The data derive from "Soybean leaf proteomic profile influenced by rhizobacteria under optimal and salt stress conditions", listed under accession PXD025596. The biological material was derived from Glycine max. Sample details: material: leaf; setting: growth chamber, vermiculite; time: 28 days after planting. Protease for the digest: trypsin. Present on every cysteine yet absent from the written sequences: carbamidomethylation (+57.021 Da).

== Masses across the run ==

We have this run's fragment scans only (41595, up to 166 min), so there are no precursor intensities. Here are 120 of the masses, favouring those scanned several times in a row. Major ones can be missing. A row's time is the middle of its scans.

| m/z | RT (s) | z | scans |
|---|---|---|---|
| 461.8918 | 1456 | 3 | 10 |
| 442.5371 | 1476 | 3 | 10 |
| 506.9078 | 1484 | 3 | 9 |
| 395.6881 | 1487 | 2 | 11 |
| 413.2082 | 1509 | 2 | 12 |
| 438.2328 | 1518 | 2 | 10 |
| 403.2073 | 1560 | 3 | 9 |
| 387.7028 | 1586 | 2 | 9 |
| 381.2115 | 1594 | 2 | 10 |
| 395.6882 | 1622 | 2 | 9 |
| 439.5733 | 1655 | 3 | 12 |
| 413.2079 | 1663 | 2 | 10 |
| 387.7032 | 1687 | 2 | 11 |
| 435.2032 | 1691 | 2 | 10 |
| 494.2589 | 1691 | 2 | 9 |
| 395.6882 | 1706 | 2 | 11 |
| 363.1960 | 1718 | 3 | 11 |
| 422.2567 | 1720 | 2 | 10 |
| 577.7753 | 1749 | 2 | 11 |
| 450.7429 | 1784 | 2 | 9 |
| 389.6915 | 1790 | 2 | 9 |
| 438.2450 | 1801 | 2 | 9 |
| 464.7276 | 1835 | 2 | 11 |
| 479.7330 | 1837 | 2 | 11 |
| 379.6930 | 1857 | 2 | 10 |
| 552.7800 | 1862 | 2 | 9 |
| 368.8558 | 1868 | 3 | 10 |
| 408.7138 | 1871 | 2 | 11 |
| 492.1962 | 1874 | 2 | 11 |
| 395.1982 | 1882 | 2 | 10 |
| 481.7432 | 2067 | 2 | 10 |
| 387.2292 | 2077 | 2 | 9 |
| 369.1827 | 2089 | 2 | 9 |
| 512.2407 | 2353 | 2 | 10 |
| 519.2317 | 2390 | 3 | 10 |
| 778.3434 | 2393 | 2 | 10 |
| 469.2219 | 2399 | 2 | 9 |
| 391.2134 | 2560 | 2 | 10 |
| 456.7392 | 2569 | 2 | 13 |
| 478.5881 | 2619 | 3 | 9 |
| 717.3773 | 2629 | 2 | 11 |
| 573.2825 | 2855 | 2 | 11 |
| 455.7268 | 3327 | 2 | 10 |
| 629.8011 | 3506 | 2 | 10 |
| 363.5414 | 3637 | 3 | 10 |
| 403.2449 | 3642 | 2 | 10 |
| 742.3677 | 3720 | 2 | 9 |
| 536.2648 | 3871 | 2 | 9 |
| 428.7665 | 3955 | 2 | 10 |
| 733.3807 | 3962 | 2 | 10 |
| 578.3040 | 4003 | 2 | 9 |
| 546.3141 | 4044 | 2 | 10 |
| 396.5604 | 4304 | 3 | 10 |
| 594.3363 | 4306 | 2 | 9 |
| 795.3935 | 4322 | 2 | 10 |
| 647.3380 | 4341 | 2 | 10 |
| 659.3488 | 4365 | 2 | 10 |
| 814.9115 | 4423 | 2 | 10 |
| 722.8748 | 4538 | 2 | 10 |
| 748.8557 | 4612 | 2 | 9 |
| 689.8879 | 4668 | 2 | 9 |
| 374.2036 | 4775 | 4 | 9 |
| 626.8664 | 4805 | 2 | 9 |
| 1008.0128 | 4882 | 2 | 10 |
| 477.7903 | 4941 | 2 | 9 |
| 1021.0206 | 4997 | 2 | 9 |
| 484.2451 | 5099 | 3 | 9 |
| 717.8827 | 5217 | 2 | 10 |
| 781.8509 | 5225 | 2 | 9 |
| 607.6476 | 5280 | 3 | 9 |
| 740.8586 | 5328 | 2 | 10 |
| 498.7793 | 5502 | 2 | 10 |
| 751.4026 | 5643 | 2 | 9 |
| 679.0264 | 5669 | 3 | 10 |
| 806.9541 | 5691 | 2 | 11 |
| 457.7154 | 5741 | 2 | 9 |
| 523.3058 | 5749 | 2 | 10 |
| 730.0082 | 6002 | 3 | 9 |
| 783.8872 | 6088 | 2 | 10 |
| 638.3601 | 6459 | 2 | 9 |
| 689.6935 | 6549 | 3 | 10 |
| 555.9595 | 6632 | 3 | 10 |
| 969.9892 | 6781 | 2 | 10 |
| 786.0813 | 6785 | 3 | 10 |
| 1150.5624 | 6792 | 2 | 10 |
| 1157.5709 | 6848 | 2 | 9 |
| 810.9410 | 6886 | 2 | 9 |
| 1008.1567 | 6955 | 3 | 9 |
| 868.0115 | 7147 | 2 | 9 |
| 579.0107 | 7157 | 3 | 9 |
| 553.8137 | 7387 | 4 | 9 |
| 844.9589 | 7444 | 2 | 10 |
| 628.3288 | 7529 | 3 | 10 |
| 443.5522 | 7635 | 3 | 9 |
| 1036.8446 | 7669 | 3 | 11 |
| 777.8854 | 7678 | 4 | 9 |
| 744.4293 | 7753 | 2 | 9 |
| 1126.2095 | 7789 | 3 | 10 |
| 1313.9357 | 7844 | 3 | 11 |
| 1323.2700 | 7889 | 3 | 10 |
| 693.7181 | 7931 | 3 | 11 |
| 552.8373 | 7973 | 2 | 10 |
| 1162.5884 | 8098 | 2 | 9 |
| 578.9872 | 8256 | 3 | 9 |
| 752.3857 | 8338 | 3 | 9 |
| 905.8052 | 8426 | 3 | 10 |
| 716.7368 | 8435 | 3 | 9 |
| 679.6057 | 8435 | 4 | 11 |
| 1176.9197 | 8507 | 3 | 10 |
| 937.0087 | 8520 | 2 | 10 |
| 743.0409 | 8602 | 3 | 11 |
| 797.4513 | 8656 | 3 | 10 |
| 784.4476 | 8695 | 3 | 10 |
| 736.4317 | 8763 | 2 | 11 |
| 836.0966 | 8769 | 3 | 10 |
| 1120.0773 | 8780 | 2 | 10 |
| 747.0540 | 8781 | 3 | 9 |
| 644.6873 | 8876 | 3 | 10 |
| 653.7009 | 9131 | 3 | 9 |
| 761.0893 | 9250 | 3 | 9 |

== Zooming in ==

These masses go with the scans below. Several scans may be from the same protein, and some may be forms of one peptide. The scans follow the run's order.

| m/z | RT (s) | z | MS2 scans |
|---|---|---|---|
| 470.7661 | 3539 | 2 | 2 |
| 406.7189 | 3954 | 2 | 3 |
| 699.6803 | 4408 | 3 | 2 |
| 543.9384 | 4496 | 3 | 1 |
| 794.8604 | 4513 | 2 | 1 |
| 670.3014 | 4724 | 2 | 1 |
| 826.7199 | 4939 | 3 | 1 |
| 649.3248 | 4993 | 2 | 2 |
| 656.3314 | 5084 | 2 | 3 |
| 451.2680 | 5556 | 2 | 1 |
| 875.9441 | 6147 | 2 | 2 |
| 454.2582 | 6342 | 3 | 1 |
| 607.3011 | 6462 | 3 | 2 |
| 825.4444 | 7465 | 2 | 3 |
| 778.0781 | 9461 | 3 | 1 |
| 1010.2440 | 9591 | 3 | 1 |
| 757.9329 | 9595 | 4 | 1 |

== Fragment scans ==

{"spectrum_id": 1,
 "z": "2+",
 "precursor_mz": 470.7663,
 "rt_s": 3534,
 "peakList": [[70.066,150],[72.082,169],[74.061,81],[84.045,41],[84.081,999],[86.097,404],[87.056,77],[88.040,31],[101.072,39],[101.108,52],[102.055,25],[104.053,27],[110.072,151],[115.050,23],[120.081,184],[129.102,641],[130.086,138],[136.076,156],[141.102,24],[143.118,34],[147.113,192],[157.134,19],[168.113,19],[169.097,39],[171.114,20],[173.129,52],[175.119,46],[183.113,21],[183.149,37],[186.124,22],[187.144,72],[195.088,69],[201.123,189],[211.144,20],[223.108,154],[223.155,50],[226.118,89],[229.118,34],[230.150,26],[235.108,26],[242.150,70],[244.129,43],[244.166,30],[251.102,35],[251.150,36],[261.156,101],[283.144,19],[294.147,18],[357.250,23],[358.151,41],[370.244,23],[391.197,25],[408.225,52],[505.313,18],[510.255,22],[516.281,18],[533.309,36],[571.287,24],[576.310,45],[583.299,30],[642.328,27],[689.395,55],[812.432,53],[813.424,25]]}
Interpretation: KGLAYFNK (prob. 99%)
Protein: ATP synthase subunit a, chloroplastic (atpI, Q2PMT1)
Peak annotations: 84.081 is imm K-NH3 | 86.097 is imm L/I | 87.056 is imm N | 101.108 is a(1) | 120.081 is imm F | 129.102 is y(1)-H2O | 130.086 is y(1)-NH3 | 136.076 is imm Y | 147.113 is y(1) | 168.113 is b(2)-H2O | 169.097 is b(2)-NH3 | 186.124 is b(2) | 242.150 is internal GLA | 244.129 is y(2)-NH3 | 261.156 is y(2) | 370.244 is b(4) | 391.197 is y(3)-NH3 | 408.225 is y(3) | 505.313 is a(5) | 516.281 is b(5)-NH3 | 533.309 is b(5) | 571.287 is y(4) | 642.328 is y(5) | 812.432 is y(7)

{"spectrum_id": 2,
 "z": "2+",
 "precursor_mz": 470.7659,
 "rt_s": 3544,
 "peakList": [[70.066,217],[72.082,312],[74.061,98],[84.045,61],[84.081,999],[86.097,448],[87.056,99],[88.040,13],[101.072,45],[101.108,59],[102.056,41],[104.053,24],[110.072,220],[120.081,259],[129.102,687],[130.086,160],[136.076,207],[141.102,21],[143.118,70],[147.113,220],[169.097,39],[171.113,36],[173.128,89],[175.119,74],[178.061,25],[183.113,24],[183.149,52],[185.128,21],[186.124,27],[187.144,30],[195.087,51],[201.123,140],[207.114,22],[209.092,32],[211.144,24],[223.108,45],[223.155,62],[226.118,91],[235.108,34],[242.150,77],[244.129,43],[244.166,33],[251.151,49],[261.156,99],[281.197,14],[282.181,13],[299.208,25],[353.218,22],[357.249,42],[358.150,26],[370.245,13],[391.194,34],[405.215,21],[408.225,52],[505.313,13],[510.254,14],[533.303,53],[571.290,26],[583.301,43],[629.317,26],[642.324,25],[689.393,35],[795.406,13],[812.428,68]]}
Same precursor as scan 1 and at about the same time. Recurring here: that scan's b(4), b(5), y(1), y(2), y(3), y(4), y(5) and y(7).
Interpretation: KGLAYFNK (prob. 99%)
Protein: ATP synthase subunit a, chloroplastic (atpI, Q2PMT1)
Peak annotations: 84.081 is imm K-NH3 | 86.097 is imm L/I | 87.056 is imm N | 101.108 is a(1) | 120.081 is imm F | 129.102 is y(1)-H2O | 130.086 is y(1)-NH3 | 136.076 is imm Y | 147.113 is y(1) | 169.097 is b(2)-NH3 | 186.124 is b(2) | 242.150 is internal GLA | 244.129 is y(2)-NH3 | 261.156 is y(2) | 281.197 is b(3)-H2O | 282.181 is b(3)-NH3 | 299.208 is b(3) | 353.218 is b(4)-NH3 | 370.245 is b(4) | 391.194 is y(3)-NH3 | 405.215 is internal GLAY | 408.225 is y(3) | 505.313 is a(5) | 533.303 is b(5) | 571.290 is y(4) | 642.324 is y(5) | 795.406 is y(7)-NH3 | 812.428 is y(7)

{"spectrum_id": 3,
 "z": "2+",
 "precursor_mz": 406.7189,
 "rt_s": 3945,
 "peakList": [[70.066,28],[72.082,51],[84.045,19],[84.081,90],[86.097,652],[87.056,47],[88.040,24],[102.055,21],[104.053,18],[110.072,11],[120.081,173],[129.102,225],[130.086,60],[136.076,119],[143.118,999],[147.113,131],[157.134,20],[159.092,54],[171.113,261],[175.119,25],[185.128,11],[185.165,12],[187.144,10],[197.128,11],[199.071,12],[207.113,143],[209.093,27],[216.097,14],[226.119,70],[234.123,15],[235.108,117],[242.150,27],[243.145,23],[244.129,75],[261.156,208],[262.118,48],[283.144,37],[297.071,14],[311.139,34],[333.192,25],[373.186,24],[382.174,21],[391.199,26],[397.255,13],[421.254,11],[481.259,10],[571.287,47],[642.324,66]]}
Against scan 2, this peptide measures about 128.09 Da lighter. The peaks in common include that scan's y(1), y(2), y(4) and y(5). Shifted by that mass: scan 2's b(3) to 171.113 (b(2) here), b(4) to 242.150 (b(3) here).
Interpretation: GLAYFNK (prob. 90%)
Protein: ATP synthase subunit a, chloroplastic (atpI, Q2PMT1)
Peak annotations: 84.081 is imm K-NH3 | 86.097 is imm L/I | 87.056 is imm N | 120.081 is imm F | 129.102 is y(1)-H2O | 130.086 is y(1)-NH3 | 136.076 is imm Y | 143.118 is a(2) | 147.113 is y(1) | 157.134 is internal LA-CO | 171.113 is b(2) | 185.128 is internal LA | 207.113 is internal AY-CO | 234.123 is internal FN-CO | 235.108 is internal AY | 242.150 is b(3) | 243.145 is y(2)-H2O | 244.129 is y(2)-NH3 | 261.156 is y(2) | 262.118 is internal FN | 283.144 is internal YF-CO | 311.139 is internal YF | 382.174 is internal AYF | 391.199 is y(3)-NH3 | 571.287 is y(4) | 642.324 is y(5)

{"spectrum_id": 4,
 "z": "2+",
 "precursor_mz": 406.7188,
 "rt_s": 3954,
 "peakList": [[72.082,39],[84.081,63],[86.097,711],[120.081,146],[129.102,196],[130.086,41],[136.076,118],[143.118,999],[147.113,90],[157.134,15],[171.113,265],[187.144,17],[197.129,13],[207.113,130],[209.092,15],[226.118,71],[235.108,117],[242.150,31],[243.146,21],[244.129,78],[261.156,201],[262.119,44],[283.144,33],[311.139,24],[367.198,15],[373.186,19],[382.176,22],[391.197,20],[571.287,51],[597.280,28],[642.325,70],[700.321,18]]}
The same precursor as scan 3 and at about the same time. The peaks in common include scan 3's b(2), b(3), y(1), y(2), y(4) and y(5).
Interpretation: GLAYFNK (prob. 95%)
Protein: ATP synthase subunit a, chloroplastic (atpI, Q2PMT1)
Peak annotations: 84.081 is imm K-NH3 | 86.097 is imm L/I | 120.081 is imm F | 129.102 is y(1)-H2O | 130.086 is y(1)-NH3 | 136.076 is imm Y | 143.118 is a(2) | 147.113 is y(1) | 171.113 is b(2) | 207.113 is internal AY-CO | 235.108 is internal AY | 242.150 is b(3) | 243.146 is y(2)-H2O | 244.129 is y(2)-NH3 | 261.156 is y(2) | 262.119 is internal FN | 283.144 is internal YF-CO | 311.139 is internal YF | 382.176 is internal AYF | 391.197 is y(3)-NH3 | 571.287 is y(4) | 642.325 is y(5)

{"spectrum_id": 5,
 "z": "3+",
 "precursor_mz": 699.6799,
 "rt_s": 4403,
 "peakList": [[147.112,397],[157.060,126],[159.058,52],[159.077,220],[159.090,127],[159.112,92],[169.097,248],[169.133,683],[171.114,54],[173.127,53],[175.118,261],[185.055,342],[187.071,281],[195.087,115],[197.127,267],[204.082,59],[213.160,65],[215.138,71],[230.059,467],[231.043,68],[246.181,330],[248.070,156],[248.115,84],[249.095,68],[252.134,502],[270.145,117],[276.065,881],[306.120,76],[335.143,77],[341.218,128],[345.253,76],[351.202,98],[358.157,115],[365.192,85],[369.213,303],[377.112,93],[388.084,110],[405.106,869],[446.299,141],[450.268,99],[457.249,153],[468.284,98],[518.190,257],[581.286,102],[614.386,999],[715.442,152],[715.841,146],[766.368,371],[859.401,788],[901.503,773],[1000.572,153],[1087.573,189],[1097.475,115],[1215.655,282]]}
Interpretation: CDELVQHGASVGETPATVVK (prob. 99%)
Protein: Glyoxylate/succinic semialdehyde reductase 1 (LOC100802847, I1MKN2)
Peak annotations: 147.112 is y(1) | 159.077 is internal AS | 169.097 is internal PA | 173.127 is y(3)++ | 187.071 is internal GE | 195.087 is internal HG | 213.160 is internal LV | 215.138 is y(4)-NH3++ | 246.181 is y(2) | 248.070 is a(2) | 252.134 is internal TPA-H2O | 270.145 is internal TPA | 276.065 is b(2) | 341.218 is internal LVQ | 345.253 is y(3) | 365.192 is internal VQH | 369.213 is internal PATV | 377.112 is a(3) | 405.106 is b(3) | 446.299 is y(4) | 468.284 is internal PATVV | 518.190 is b(4) | 614.386 is y(6) | 715.442 is y(7) | 901.503 is y(9) | 1000.572 is y(10) | 1097.475 is b(10) | 1215.655 is y(13)

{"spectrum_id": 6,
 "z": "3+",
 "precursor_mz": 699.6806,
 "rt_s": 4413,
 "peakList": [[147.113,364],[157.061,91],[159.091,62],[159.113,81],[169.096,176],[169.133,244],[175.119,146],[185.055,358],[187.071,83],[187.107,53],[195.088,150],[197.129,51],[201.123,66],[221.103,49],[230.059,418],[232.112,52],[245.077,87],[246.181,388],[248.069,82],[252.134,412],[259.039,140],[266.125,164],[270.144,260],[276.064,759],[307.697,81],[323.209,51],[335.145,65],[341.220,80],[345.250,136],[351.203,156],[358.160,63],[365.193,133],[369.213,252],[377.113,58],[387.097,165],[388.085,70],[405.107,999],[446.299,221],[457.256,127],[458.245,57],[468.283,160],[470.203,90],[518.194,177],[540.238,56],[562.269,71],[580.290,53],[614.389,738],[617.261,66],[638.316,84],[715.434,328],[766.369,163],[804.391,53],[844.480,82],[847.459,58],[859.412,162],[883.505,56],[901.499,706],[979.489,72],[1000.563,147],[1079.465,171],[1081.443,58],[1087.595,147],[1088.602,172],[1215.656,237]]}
The same precursor as scan 5 and at about the same time. Recurring here: scan 5's y(2), y(3), y(4), y(6), y(7), y(9), y(10) and y(13).
Interpretation: CDELVQHGASVGETPATVVK (prob. 99%)
Protein: Glyoxylate/succinic semialdehyde reductase 1 (LOC100802847, I1MKN2)
Peak annotations: 147.113 is y(1) | 159.113 is internal SV-CO | 169.096 is internal PA | 187.071 is internal GE | 187.107 is internal SV | 195.088 is internal HG | 201.123 is internal TV | 245.077 is internal DE | 246.181 is y(2) | 248.069 is a(2) | 252.134 is internal TPA-H2O | 266.125 is internal QH | 270.144 is internal TPA | 276.064 is b(2) | 307.697 is y(6)++ | 341.220 is internal LVQ | 345.250 is y(3) | 358.160 is internal DEL | 365.193 is internal VQH | 369.213 is internal PATV | 377.113 is a(3) | 387.097 is b(3)-H2O | 405.107 is b(3) | 446.299 is y(4) | 468.283 is internal PATVV | 470.203 is b(8)++ | 518.194 is b(4) | 540.238 is b(10)-H2O++ | 614.389 is y(6) | 617.261 is b(5) | 715.434 is y(7) | 844.480 is y(8) | 901.499 is y(9) | 1000.563 is y(10) | 1079.465 is b(10)-H2O | 1087.595 is y(11) | 1088.602 is y(11) isotope | 1215.656 is y(13)

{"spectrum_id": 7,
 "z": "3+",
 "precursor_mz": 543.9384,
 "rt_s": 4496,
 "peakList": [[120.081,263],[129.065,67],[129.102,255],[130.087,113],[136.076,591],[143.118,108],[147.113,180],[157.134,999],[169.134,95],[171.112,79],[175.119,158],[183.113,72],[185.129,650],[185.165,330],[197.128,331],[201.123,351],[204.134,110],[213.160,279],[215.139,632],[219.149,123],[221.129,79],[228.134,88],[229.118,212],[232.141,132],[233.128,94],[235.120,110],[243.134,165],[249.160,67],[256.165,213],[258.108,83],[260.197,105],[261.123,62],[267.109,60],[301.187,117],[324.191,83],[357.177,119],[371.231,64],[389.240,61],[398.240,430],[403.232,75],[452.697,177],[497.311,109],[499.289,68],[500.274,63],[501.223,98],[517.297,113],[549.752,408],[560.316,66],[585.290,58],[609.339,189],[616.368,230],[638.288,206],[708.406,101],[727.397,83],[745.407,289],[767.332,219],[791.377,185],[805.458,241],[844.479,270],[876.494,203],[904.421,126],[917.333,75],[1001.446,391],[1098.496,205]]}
Interpretation: ALAIYPPHEGGYEGR (prob. 99%)
Protein: NAD(P)H-quinone oxidoreductase subunit N, chloroplastic (LOC100811620, I1MZM9)
Peak annotations: 136.076 is imm Y | 157.134 is a(2) | 175.119 is y(1) | 185.129 is b(2) | 232.141 is y(2) | 256.165 is b(3) | 452.697 is y(8)++ | 501.223 is y(9)++ | 549.752 is y(10)++ | 638.288 is y(6) | 708.406 is b(7)-H2O | 767.332 is y(7) | 1001.446 is y(9) | 1098.496 is y(10)

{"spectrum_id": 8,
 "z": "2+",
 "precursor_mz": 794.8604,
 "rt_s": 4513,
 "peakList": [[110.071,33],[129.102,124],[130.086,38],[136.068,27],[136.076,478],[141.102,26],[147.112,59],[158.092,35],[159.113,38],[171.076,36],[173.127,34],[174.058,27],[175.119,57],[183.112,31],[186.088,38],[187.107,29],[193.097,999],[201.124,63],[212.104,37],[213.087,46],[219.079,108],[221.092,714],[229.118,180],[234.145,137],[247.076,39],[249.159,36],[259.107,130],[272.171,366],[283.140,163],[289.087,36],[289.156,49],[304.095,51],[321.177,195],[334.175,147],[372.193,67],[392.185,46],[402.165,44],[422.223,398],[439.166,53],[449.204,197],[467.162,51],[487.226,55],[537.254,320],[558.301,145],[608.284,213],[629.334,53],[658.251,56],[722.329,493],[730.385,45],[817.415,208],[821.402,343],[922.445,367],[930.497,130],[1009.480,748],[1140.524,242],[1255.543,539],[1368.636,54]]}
Interpretation: GYIDMSTVNADTSSK (prob. 99%)
Protein: Glyoxylate/succinic semialdehyde reductase 1 (LOC100802847, I1MKN2)
Peak annotations: 129.102 is y(1)-H2O | 130.086 is y(1)-NH3 | 136.076 is imm Y | 147.112 is y(1) | 158.092 is internal NA-CO | 173.127 is internal TV-CO | 183.112 is internal TV-H2O | 186.088 is internal NA | 193.097 is a(2) | 201.124 is internal TV | 219.079 is internal MS | 221.092 is b(2) | 229.118 is internal ID | 234.145 is y(2) | 247.076 is internal DM | 321.177 is y(3) | 334.175 is b(3) | 392.185 is internal YID | 402.165 is internal NADT | 422.223 is y(4) | 449.204 is b(4) | 537.254 is y(5) | 608.284 is y(6) | 722.329 is y(7) | 821.402 is y(8) | 922.445 is y(9) | 1009.480 is y(10) | 1140.524 is y(11) | 1255.543 is y(12) | 1368.636 is y(13)

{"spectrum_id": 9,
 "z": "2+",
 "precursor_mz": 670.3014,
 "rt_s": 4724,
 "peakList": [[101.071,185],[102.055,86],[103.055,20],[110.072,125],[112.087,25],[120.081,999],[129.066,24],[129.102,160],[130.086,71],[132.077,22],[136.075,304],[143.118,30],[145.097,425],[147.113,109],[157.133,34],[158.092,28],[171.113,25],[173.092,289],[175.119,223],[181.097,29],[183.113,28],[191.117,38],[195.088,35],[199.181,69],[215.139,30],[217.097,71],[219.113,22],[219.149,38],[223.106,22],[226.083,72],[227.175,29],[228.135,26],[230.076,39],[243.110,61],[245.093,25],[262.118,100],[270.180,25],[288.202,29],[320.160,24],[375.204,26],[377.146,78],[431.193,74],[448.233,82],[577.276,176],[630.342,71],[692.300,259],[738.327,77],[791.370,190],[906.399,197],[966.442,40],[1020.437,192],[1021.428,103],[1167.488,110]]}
Interpretation: TAFNDVDECLR (prob. 99%)
Protein: DUF7880 domain-containing protein (LOC100787776, I1K8G2)
Peak annotations: 102.055 is imm E | 112.087 is imm R-NH3 | 120.081 is imm F | 145.097 is a(2) | 158.092 is y(1)-NH3 | 173.092 is b(2) | 175.119 is y(1) | 191.117 is internal AF-CO | 219.113 is internal AF | 230.076 is internal ND | 262.118 is internal FN | 288.202 is y(2) | 320.160 is b(3) | 377.146 is internal FND | 448.233 is y(3) | 577.276 is y(4) | 692.300 is y(5) | 791.370 is y(6) | 906.399 is y(7) | 1020.437 is y(8)

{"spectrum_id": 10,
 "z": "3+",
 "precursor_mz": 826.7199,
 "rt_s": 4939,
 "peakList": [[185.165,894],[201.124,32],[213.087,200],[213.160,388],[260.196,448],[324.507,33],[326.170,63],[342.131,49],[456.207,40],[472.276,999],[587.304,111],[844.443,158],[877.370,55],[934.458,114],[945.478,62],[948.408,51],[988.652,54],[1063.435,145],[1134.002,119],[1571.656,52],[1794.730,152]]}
Interpretation: VIADSYREPEDEETGSLDPDLK (prob. 90%)
Protein: DUF7880 domain-containing protein (LOC100787776, I1K8G2)
Peak annotations: 185.165 is a(2) | 201.124 is internal SL | 213.087 is internal DP | 213.160 is b(2) | 260.196 is y(2) | 326.170 is internal LDP | 342.131 is internal PED | 472.276 is y(4) | 587.304 is y(5) | 844.443 is y(8) | 934.458 is b(8) | 945.478 is y(9)

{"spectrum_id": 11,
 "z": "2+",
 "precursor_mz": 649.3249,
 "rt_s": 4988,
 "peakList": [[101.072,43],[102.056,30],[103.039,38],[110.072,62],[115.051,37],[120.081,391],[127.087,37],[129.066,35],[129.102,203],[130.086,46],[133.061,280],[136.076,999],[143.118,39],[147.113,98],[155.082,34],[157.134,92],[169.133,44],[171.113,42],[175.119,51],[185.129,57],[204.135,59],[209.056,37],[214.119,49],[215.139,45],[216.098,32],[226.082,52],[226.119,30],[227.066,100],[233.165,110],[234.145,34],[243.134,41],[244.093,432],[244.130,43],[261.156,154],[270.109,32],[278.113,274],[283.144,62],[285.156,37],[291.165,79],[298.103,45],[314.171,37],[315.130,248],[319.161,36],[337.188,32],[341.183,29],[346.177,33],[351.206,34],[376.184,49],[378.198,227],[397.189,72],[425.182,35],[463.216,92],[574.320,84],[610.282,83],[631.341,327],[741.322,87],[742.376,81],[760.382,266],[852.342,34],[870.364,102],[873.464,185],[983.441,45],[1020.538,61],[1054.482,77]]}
Interpretation: GGYFLEGPVSGSK (prob. 99%)
Protein: Glyoxylate/succinic semialdehyde reductase 1 (LOC100802847, I1MKN2)
Peak annotations: 102.056 is imm E | 115.051 is b(2) | 120.081 is imm F | 127.087 is internal GP-CO | 129.102 is y(1)-H2O | 130.086 is y(1)-NH3 | 136.076 is imm Y | 147.113 is y(1) | 155.082 is internal GP | 215.139 is internal LE-CO | 226.119 is internal VSG-H2O | 234.145 is y(2) | 243.134 is internal LE | 244.130 is internal VSG | 278.113 is b(3) | 291.165 is y(3) | 341.183 is internal GPVS | 378.198 is y(4) | 397.189 is a(4) | 425.182 is b(4) | 574.320 is y(6) | 631.341 is y(7) | 742.376 is y(8)-H2O | 760.382 is y(8) | 873.464 is y(9) | 1020.538 is y(10)
Probable second peptide in the scan: DQALEMFSDNK, 2+, precursor 649.29. Ions: 244.093 is b(2) | 261.156 is y(2) | 315.130 is b(3) | 376.184 is y(3) | 463.216 is y(4) | 610.282 is y(5) | 741.322 is y(6) | 870.364 is y(7) | 1054.482 is y(9)

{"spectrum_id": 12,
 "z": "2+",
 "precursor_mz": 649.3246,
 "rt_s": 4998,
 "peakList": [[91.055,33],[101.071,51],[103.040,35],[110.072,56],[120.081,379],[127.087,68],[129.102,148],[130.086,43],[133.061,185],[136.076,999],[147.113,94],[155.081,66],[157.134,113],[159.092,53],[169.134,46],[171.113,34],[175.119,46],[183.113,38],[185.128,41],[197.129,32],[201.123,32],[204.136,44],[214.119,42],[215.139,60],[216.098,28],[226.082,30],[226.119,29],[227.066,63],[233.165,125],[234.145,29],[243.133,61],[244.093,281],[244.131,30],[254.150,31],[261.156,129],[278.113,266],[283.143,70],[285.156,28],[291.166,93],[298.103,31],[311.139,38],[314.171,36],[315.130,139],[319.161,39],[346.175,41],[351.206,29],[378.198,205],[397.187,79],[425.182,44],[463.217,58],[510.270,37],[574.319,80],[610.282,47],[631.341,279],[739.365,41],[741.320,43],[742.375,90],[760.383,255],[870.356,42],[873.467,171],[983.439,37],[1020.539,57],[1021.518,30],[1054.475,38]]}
The same precursor as scan 11 and at about the same time. The peaks in common include that scan's y(2), y(3), y(4), y(6), y(7), y(8), y(9) and y(10).
Interpretation: GGYFLEGPVSGSK (prob. 99%)
Protein: Glyoxylate/succinic semialdehyde reductase 1 (LOC100802847, I1MKN2)
Peak annotations: 120.081 is imm F | 127.087 is internal GP-CO | 129.102 is y(1)-H2O | 130.086 is y(1)-NH3 | 136.076 is imm Y | 147.113 is y(1) | 155.081 is internal GP | 169.134 is internal PV-CO | 197.129 is internal PV | 215.139 is internal LE-CO | 226.119 is internal VSG-H2O | 234.145 is y(2) | 243.133 is internal LE | 244.131 is internal VSG | 254.150 is internal GPV | 278.113 is b(3) | 283.143 is internal YF-CO | 291.166 is y(3) | 311.139 is internal YF | 378.198 is y(4) | 397.187 is a(4) | 425.182 is b(4) | 574.319 is y(6) | 631.341 is y(7) | 742.375 is y(8)-H2O | 760.383 is y(8) | 873.467 is y(9) | 1020.539 is y(10)
Probable second peptide in the scan: DQALEMFSDNK, 2+, precursor 649.29. Ions: 244.093 is b(2) | 261.156 is y(2) | 315.130 is b(3) | 463.217 is y(4) | 610.282 is y(5) | 741.320 is y(6)

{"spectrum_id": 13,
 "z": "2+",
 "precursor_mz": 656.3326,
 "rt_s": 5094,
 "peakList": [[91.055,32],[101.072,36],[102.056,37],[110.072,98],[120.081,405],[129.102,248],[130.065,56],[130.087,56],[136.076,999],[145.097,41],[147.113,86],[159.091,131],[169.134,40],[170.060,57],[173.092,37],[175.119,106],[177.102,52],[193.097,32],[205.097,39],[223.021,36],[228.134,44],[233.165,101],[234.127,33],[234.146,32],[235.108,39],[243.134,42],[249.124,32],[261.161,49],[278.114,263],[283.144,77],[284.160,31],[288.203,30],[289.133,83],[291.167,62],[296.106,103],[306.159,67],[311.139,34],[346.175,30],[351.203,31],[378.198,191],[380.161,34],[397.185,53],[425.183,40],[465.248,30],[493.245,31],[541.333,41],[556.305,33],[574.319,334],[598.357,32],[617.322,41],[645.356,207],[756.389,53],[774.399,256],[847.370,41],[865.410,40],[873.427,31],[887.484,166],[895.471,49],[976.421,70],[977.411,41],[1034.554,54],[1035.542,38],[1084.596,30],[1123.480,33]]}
Interpretation: GGYFLEAPVSGSK (prob. 99%)
Protein: a variant or close relative of Glyoxylate/succinic semialdehyde reductase 1 (LOC100802847, I1MKN2)
Peak annotations: 102.056 is imm E | 120.081 is imm F | 129.102 is y(1)-H2O | 130.087 is y(1)-NH3 | 136.076 is imm Y | 147.113 is y(1) | 233.165 is internal FL-CO | 234.146 is y(2) | 243.134 is internal LE | 261.161 is internal FL | 278.114 is b(3) | 283.144 is internal YF-CO | 284.160 is internal PVS | 291.167 is y(3) | 311.139 is internal YF | 378.198 is y(4) | 397.185 is a(4) | 425.183 is b(4) | 556.305 is y(6)-H2O | 574.319 is y(6) | 645.356 is y(7) | 756.389 is y(8)-H2O | 774.399 is y(8) | 887.484 is y(9) | 1034.554 is y(10)

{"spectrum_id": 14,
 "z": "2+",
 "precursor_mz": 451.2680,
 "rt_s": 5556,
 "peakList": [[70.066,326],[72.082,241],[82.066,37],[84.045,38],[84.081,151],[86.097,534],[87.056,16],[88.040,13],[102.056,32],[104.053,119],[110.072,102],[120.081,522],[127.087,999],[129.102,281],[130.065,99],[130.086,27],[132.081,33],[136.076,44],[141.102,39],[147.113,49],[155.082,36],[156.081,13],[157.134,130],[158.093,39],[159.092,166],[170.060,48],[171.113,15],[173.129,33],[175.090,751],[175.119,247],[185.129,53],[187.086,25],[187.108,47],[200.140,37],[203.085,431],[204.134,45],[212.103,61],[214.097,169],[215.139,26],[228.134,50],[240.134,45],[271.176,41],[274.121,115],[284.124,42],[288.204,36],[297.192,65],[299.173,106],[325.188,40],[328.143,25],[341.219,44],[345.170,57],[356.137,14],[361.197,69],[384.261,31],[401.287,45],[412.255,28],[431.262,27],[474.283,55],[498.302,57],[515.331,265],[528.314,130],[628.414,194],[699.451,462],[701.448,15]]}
Interpretation: AMAINLLR (prob. 99%)
Protein: Glyoxylate/succinic semialdehyde reductase 1 (LOC100802847, I1MKN2)
Peak annotations: 86.097 is imm L/I | 87.056 is imm N | 104.053 is imm M | 157.134 is internal AI-CO | 158.093 is y(1)-NH3 | 175.090 is a(2) | 175.119 is y(1) | 185.129 is internal AI | 200.140 is internal IN-CO | 203.085 is b(2) | 228.134 is internal IN | 271.176 is y(2)-NH3 | 274.121 is b(3) | 288.204 is y(2) | 299.173 is internal AIN | 341.219 is internal INL | 384.261 is y(3)-NH3 | 401.287 is y(3) | 412.255 is internal AINL | 498.302 is y(4)-NH3 | 515.331 is y(4) | 628.414 is y(5) | 699.451 is y(6)

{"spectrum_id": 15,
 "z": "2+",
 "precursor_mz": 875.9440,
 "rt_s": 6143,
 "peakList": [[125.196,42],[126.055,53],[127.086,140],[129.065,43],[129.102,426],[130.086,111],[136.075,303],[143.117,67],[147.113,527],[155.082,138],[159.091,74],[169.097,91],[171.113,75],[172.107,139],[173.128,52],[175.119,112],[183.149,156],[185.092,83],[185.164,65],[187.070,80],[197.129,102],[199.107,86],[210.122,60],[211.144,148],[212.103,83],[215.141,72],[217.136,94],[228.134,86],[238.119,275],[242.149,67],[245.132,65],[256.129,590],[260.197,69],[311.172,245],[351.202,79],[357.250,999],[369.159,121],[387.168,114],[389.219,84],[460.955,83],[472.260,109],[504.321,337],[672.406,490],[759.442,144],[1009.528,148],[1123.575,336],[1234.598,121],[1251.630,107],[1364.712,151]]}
Interpretation: GPTMLQNSYSPAFPLK (prob. 99%)
Protein: Glyoxylate/succinic semialdehyde reductase 1 (LOC100802847, I1MKN2)
Peak annotations: 127.086 is a(2) | 129.102 is y(1)-H2O | 130.086 is y(1)-NH3 | 136.075 is imm Y | 147.113 is y(1) | 155.082 is b(2) | 169.097 is internal PA | 171.113 is internal PT-CO | 183.149 is internal PL-CO | 185.092 is internal SP | 199.107 is internal PT | 211.144 is internal PL | 217.136 is internal ML-CO | 228.134 is a(3) | 238.119 is b(3)-H2O | 242.149 is internal LQ | 245.132 is internal ML | 256.129 is b(3) | 260.197 is y(2) | 357.250 is y(3) | 369.159 is b(4)-H2O | 387.168 is b(4) | 504.321 is y(4) | 672.406 is y(6) | 759.442 is y(7) | 1009.528 is y(9) | 1123.575 is y(10) | 1234.598 is y(11)-NH3 | 1251.630 is y(11) | 1364.712 is y(12)

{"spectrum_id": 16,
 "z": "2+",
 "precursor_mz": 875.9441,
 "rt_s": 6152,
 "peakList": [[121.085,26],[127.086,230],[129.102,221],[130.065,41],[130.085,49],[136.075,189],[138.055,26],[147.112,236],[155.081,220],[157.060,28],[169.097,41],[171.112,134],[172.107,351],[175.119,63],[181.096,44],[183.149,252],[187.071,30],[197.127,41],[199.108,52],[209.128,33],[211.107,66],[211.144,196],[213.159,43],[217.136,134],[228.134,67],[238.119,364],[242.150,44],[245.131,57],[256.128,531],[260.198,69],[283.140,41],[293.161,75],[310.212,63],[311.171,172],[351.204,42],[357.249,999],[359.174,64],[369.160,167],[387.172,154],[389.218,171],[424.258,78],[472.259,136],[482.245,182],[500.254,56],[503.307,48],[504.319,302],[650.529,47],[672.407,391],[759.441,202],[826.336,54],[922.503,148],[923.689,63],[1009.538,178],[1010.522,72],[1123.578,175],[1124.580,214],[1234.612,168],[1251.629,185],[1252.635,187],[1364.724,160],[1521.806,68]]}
Same precursor as scan 15 and at about the same time. Shared peaks include that scan's y(3), y(4), y(6), y(7), y(9), y(10), y(11) and y(12).
Interpretation: GPTMLQNSYSPAFPLK (prob. 99%)
Protein: Glyoxylate/succinic semialdehyde reductase 1 (LOC100802847, I1MKN2)
Peak annotations: 127.086 is a(2) | 129.102 is y(1)-H2O | 130.085 is y(1)-NH3 | 136.075 is imm Y | 147.112 is y(1) | 155.081 is b(2) | 169.097 is internal PA | 171.112 is internal PT-CO | 181.096 is internal PT-H2O | 183.149 is internal PL-CO | 199.108 is internal PT | 211.144 is internal PL | 217.136 is internal ML-CO | 228.134 is a(3) | 238.119 is b(3)-H2O | 242.150 is internal LQ | 245.131 is internal ML | 256.128 is b(3) | 260.198 is y(2) | 357.249 is y(3) | 359.174 is a(4) | 369.160 is b(4)-H2O | 387.172 is b(4) | 472.259 is a(5) | 482.245 is b(5)-H2O | 500.254 is b(5) | 504.319 is y(4) | 672.407 is y(6) | 759.441 is y(7) | 922.503 is y(8) | 1009.538 is y(9) | 1123.578 is y(10) | 1124.580 is y(10) isotope | 1234.612 is y(11)-NH3 | 1251.629 is y(11) | 1252.635 is y(11) isotope | 1364.724 is y(12)

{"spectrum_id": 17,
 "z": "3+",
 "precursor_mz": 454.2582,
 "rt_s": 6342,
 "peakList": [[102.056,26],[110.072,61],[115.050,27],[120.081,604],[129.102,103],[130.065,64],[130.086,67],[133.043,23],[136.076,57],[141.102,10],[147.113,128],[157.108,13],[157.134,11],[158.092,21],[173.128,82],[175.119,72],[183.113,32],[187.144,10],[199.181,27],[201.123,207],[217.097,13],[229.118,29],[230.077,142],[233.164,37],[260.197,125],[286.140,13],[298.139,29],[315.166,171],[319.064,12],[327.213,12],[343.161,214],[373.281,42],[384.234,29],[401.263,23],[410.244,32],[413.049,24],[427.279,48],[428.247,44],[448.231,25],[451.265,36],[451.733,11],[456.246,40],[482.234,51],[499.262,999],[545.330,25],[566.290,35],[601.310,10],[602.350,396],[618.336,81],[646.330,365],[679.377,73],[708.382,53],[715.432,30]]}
Interpretation: RGLGDFIGGDLIK (prob. 99%)
Protein: NAD(P)H-quinone oxidoreductase subunit N, chloroplastic (LOC100811620, I1MZM9)
Peak annotations: 115.050 is internal GG | 120.081 is imm F | 129.102 is y(1)-H2O | 130.086 is y(1)-NH3 | 147.113 is y(1) | 187.144 is y(3)++ | 201.123 is internal DL-CO | 229.118 is internal DL | 230.077 is internal GGD | 260.197 is y(2) | 286.140 is internal LGD | 327.213 is b(3) | 343.161 is internal GLGD | 373.281 is y(3) | 384.234 is b(4) | 482.234 is b(5)-NH3 | 499.262 is b(5) | 545.330 is y(5) | 602.350 is y(6) | 618.336 is a(6) | 646.330 is b(6) | 715.432 is y(7)

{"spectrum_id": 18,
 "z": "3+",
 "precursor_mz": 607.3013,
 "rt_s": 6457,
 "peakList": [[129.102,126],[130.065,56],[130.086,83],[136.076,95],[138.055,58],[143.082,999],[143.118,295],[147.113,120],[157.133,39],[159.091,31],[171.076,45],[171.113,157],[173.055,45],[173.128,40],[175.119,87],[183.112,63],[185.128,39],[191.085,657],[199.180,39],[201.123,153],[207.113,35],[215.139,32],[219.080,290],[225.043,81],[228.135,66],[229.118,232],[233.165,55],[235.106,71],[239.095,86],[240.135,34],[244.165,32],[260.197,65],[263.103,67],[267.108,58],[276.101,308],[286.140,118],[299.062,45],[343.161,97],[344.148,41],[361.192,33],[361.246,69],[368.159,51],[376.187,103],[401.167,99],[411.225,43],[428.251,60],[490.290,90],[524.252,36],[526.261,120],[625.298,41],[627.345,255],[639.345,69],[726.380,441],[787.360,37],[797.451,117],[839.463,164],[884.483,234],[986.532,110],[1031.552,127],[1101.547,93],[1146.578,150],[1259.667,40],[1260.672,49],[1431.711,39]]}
Interpretation: SMGLGDLDFSAVHETLK (prob. 99%)
Protein: Glyoxylate/succinic semialdehyde reductase 1 (LOC100802847, I1MKN2)
Peak annotations: 129.102 is y(1)-H2O | 130.086 is y(1)-NH3 | 147.113 is y(1) | 191.085 is a(2) | 219.080 is b(2) | 228.135 is internal GLG | 260.197 is y(2) | 276.101 is b(3) | 286.140 is internal LGD | 343.161 is internal GLGD | 361.246 is y(3) | 368.159 is internal HET | 401.167 is internal GDLD | 490.290 is y(4) | 627.345 is y(5) | 797.451 is y(7) | 884.483 is y(8) | 1031.552 is y(9) | 1146.578 is y(10) | 1259.667 is y(11) | 1260.672 is y(11) isotope | 1431.711 is y(13)
Probable second peptide in the scan: IDFLSLSYTR, 2+, precursor 607.82. Ions: 175.119 is y(1) | 229.118 is b(2) | 376.187 is b(3) | 526.261 is y(4) | 639.345 is y(5) | 726.380 is y(6) | 839.463 is y(7) | 986.532 is y(8)

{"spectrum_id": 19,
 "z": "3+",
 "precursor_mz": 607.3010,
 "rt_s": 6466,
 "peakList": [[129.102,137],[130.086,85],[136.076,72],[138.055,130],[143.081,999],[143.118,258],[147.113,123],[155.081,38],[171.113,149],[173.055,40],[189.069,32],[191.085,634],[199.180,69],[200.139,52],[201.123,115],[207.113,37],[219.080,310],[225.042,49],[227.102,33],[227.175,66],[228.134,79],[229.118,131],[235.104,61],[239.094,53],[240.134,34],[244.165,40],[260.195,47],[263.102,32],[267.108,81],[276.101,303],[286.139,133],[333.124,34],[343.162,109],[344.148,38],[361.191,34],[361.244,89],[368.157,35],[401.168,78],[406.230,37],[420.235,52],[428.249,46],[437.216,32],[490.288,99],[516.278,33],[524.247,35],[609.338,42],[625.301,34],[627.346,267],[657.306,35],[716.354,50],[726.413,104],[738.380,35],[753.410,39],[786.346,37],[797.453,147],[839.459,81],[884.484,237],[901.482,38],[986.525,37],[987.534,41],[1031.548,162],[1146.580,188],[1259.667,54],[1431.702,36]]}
Same precursor as scan 18 and at about the same time. The peaks in common include that scan's y(4), y(5), y(7), y(8), y(9), y(10), y(11) and y(13).
Interpretation: SMGLGDLDFSAVHETLK (prob. 99%)
Protein: Glyoxylate/succinic semialdehyde reductase 1 (LOC100802847, I1MKN2)
Peak annotations: 129.102 is y(1)-H2O | 130.086 is y(1)-NH3 | 143.118 is internal GL-CO | 147.113 is y(1) | 171.113 is internal GL | 173.055 is internal GD | 189.069 is internal MG | 191.085 is a(2) | 201.123 is internal DL-CO | 219.080 is b(2) | 228.134 is internal GLG | 229.118 is internal DL | 260.195 is y(2) | 263.102 is internal DF | 267.108 is internal HE | 276.101 is b(3) | 286.139 is internal LGD | 343.162 is internal GLGD | 344.148 is internal DLD | 361.244 is y(3) | 368.157 is internal HET | 401.168 is internal GDLD | 437.216 is internal AVHE | 490.288 is y(4) | 516.278 is y(9)++ | 609.338 is y(5)-H2O | 627.346 is y(5) | 716.354 is y(13)++ | 726.413 is y(6) | 797.453 is y(7) | 884.484 is y(8) | 1031.548 is y(9) | 1146.580 is y(10) | 1259.667 is y(11) | 1431.702 is y(13)

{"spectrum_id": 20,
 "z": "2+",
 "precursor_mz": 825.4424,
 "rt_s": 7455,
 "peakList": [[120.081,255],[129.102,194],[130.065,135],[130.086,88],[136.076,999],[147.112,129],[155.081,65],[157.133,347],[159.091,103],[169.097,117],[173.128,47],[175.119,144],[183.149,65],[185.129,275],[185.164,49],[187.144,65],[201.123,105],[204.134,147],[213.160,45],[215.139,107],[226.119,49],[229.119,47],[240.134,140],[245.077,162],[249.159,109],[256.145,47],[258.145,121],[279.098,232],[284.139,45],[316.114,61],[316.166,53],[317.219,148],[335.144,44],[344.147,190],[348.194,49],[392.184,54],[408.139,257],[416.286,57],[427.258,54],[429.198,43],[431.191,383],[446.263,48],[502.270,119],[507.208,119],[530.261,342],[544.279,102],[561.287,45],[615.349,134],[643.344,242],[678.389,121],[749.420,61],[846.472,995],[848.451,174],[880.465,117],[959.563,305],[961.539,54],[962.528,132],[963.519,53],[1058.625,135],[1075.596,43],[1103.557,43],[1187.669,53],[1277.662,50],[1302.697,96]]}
Interpretation: ALYDEVLPAFDVLGK (prob. 99%)
Protein: a variant or close relative of Glyoxylate/succinic semialdehyde reductase 1 (LOC100802847, I1MKN2)
Peak annotations: 120.081 is imm F | 129.102 is y(1)-H2O | 130.086 is y(1)-NH3 | 136.076 is imm Y | 147.112 is y(1) | 157.133 is a(2) | 169.097 is internal PA | 185.129 is b(2) | 185.164 is internal VL-CO | 201.123 is internal EV-CO | 204.134 is y(2) | 213.160 is internal VL | 229.119 is internal EV | 245.077 is internal DE | 279.098 is internal YD | 316.166 is internal PAF | 317.219 is y(3) | 344.147 is internal DEV | 348.194 is b(3) | 392.184 is internal LYD | 408.139 is internal YDE | 416.286 is y(4) | 431.191 is internal PAFD | 507.208 is internal YDEV | 530.261 is internal PAFDV | 643.344 is y(12)-NH3++ | 678.389 is y(6) | 749.420 is y(7) | 846.472 is y(8) | 959.563 is y(9) | 1058.625 is y(10) | 1187.669 is y(11) | 1302.697 is y(12)

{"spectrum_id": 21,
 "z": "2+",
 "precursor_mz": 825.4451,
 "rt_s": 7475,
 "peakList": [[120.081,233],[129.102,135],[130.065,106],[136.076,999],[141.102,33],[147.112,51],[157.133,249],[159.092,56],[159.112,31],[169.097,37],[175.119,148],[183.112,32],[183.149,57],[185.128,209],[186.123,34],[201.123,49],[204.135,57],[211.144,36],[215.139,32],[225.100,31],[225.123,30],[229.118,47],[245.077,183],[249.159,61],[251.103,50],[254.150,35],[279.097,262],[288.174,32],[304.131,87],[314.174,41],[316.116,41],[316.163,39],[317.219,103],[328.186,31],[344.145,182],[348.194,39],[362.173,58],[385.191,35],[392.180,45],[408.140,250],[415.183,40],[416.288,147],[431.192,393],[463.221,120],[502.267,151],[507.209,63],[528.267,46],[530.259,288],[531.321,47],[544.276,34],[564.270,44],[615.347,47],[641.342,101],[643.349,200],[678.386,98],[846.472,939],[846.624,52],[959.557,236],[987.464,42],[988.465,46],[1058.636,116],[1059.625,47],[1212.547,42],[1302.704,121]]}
The same precursor as scan 20 and at about the same time. Recurring here: scan 20's y(2), y(3), y(4), y(6), y(8), y(9), y(10) and y(12).
Interpretation: ALYDEVLPAFDVLGK (prob. 99%)
Protein: a variant or close relative of Glyoxylate/succinic semialdehyde reductase 1 (LOC100802847, I1MKN2)
Peak annotations: 120.081 is imm F | 129.102 is y(1)-H2O | 136.076 is imm Y | 141.102 is internal PA-CO | 147.112 is y(1) | 157.133 is a(2) | 169.097 is internal PA | 183.149 is internal LP-CO | 185.128 is b(2) | 186.123 is y(2)-H2O | 201.123 is internal EV-CO | 204.135 is y(2) | 211.144 is internal LP | 229.118 is internal EV | 245.077 is internal DE | 251.103 is internal YD-CO | 279.097 is internal YD | 317.219 is y(3) | 328.186 is internal DVL | 344.145 is internal DEV | 348.194 is b(3) | 362.173 is internal FDV | 392.180 is internal LYD | 408.140 is internal YDE | 416.288 is y(4) | 431.192 is internal PAFD | 463.221 is b(4) | 507.209 is internal YDEV | 530.259 is internal PAFDV | 531.321 is y(5) | 643.349 is y(12)-NH3++ | 678.386 is y(6) | 846.472 is y(8) | 959.557 is y(9) | 1058.636 is y(10) | 1302.704 is y(12)

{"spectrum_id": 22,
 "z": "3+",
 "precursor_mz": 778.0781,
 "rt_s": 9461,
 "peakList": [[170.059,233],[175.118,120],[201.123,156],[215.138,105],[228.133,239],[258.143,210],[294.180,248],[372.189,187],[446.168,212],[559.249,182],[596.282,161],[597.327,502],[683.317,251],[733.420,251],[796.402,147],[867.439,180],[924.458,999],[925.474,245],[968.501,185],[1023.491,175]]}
Interpretation: SGLNPGTLLDVLDLGAISNGMFK (prob. 90%)
Protein: Glyoxylate/succinic semialdehyde reductase 1 (LOC100802847, I1MKN2)
Peak annotations: 201.123 is internal IS | 215.138 is internal TL | 228.133 is internal LN | 258.143 is b(3) | 294.180 is y(2) | 372.189 is b(4) | 596.282 is y(5) | 597.327 is internal PGTLLD | 683.317 is y(6) | 796.402 is y(7) | 867.439 is y(8) | 924.458 is y(9) | 968.501 is b(10)

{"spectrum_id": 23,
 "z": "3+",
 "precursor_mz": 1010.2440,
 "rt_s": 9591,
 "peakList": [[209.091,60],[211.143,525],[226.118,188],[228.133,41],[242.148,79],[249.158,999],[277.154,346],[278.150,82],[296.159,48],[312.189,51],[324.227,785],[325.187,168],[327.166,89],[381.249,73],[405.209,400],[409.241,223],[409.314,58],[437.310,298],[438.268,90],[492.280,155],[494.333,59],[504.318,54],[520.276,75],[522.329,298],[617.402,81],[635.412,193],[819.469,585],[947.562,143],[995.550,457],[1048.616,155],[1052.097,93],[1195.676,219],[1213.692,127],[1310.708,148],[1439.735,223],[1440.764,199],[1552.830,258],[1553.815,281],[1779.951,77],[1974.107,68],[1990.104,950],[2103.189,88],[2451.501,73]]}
Interpretation: YIQPTPILLPINILEDFTKPLSLSFR (prob. 99%)
Protein: ATP synthase subunit a, chloroplastic (atpI, Q2PMT1)
Peak annotations: 211.143 is internal PI | 226.118 is internal QP | 228.133 is internal IN | 242.148 is internal IQ | 249.158 is a(2) | 277.154 is b(2) | 278.150 is internal PTP-H2O | 296.159 is internal PTP | 312.189 is internal TPI | 324.227 is internal PIL | 325.187 is internal PIN | 327.166 is internal QPT | 405.209 is b(3) | 409.241 is internal PTPI | 437.310 is internal PILL | 438.268 is internal LPIN | 522.329 is internal PTPIL | 635.412 is internal PTPILL | 819.469 is y(7) | 947.562 is y(8) | 995.550 is y(17)++ | 1048.616 is y(9) | 1052.097 is y(18)++ | 1195.676 is y(10) | 1213.692 is y(21)++ | 1310.708 is y(11) | 1439.735 is y(12) | 1552.830 is y(13) | 1779.951 is y(15) | 1990.104 is y(17) | 2103.189 is y(18)

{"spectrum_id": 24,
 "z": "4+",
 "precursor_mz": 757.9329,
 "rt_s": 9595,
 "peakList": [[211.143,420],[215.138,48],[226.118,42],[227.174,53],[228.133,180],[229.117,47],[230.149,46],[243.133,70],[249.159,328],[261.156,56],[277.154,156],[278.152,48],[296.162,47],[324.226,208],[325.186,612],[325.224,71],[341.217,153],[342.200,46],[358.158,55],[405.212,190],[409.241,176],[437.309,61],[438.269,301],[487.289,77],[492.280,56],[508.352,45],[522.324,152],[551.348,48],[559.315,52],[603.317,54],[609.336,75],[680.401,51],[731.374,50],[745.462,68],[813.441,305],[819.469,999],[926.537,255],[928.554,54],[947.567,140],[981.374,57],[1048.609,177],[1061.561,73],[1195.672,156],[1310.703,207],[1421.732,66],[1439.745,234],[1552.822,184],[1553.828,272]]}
Same neutral mass as scan 23, at another charge and at about the same time. The peaks in common include scan 23's b(3), y(7), y(8), y(9), y(10), y(11), y(12) and y(13).
Interpretation: YIQPTPILLPINILEDFTKPLSLSFR (prob. 99%)
Protein: ATP synthase subunit a, chloroplastic (atpI, Q2PMT1)
Peak annotations: 211.143 is internal PI | 215.138 is internal LE-CO | 226.118 is internal QP | 227.174 is internal IL | 228.133 is internal IN | 230.149 is internal TK | 243.133 is internal LE | 249.159 is a(2) | 277.154 is b(2) | 296.162 is y(5)-H2O++ | 324.226 is internal PIL | 325.186 is internal PIN | 341.217 is internal INI | 358.158 is internal LED | 405.212 is b(3) | 409.241 is internal PTPI | 437.309 is internal PILL | 438.269 is internal LPIN | 522.324 is internal PTPIL | 603.317 is b(5) | 609.336 is y(5) | 813.441 is b(7) | 819.469 is y(7) | 926.537 is b(8) | 947.567 is y(8) | 1048.609 is y(9) | 1195.672 is y(10) | 1310.703 is y(11) | 1421.732 is y(12)-H2O | 1439.745 is y(12) | 1552.822 is y(13) | 1553.828 is y(13) isotope

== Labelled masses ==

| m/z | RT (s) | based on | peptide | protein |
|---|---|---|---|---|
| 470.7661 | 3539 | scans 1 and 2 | KGLAYFNK | atpI |
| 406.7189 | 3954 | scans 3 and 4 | GLAYFNK | atpI |
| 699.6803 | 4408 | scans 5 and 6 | CDELVQHGASVGETPATVVK | Glyoxylate/succinic semialdehyde reductase 1 (I1MKN2) |
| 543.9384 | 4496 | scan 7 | ALAIYPPHEGGYEGR | NAD(P)H-quinone oxidoreductase subunit N, chloroplastic (I1MZM9) |
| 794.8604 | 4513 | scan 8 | GYIDMSTVNADTSSK | Glyoxylate/succinic semialdehyde reductase 1 (I1MKN2) |
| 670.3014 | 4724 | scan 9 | TAFNDVDECLR | DUF7880 domain-containing protein (I1K8G2) |
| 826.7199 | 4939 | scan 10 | VIADSYREPEDEETGSLDPDLK | DUF7880 domain-containing protein (I1K8G2) |
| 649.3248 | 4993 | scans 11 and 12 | GGYFLEGPVSGSK | Glyoxylate/succinic semialdehyde reductase 1 (I1MKN2) |
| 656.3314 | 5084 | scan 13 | GGYFLEAPVSGSK | a variant or close relative of Glyoxylate/succinic semialdehyde reductase 1 (I1MKN2) |
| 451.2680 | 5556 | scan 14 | AMAINLLR | Glyoxylate/succinic semialdehyde reductase 1 (I1MKN2) |
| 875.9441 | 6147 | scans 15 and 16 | GPTMLQNSYSPAFPLK | Glyoxylate/succinic semialdehyde reductase 1 (I1MKN2) |
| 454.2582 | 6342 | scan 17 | RGLGDFIGGDLIK | NAD(P)H-quinone oxidoreductase subunit N, chloroplastic (I1MZM9) |
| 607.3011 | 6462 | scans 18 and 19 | SMGLGDLDFSAVHETLK | Glyoxylate/succinic semialdehyde reductase 1 (I1MKN2) |
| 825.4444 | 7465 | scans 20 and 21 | ALYDEVLPAFDVLGK | a variant or close relative of Glyoxylate/succinic semialdehyde reductase 1 (I1MKN2) |
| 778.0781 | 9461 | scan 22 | SGLNPGTLLDVLDLGAISNGMFK | Glyoxylate/succinic semialdehyde reductase 1 (I1MKN2) |
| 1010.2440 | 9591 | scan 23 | YIQPTPILLPINILEDFTKPLSLSFR | atpI |
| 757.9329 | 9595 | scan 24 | YIQPTPILLPINILEDFTKPLSLSFR | atpI |

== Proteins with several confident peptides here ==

- Scans 1, 2, 3, 4, 23 and 24: 3 peptides of ATP synthase subunit a, chloroplastic (atpI, Q2PMT1). These scans cover residues 156-189 of its 247 residues.
- Scans 5, 6, 8, 11, 12, 13, 14, 15, 16, 18, 19, 20, 21 and 22: 9 peptides of Glyoxylate/succinic semialdehyde reductase 1 (LOC100802847, I1MKN2) or of its close relatives.
- Scans 7 and 17: 2 peptides of NAD(P)H-quinone oxidoreductase subunit N, chloroplastic (LOC100811620, I1MZM9). These scans cover residues 65-77 and 92-106 of its 229 residues.
- Scans 9 and 10: 2 peptides of DUF7880 domain-containing protein (LOC100787776, I1K8G2). These scans cover residues 140-150 and 202-223 of its 229 residues.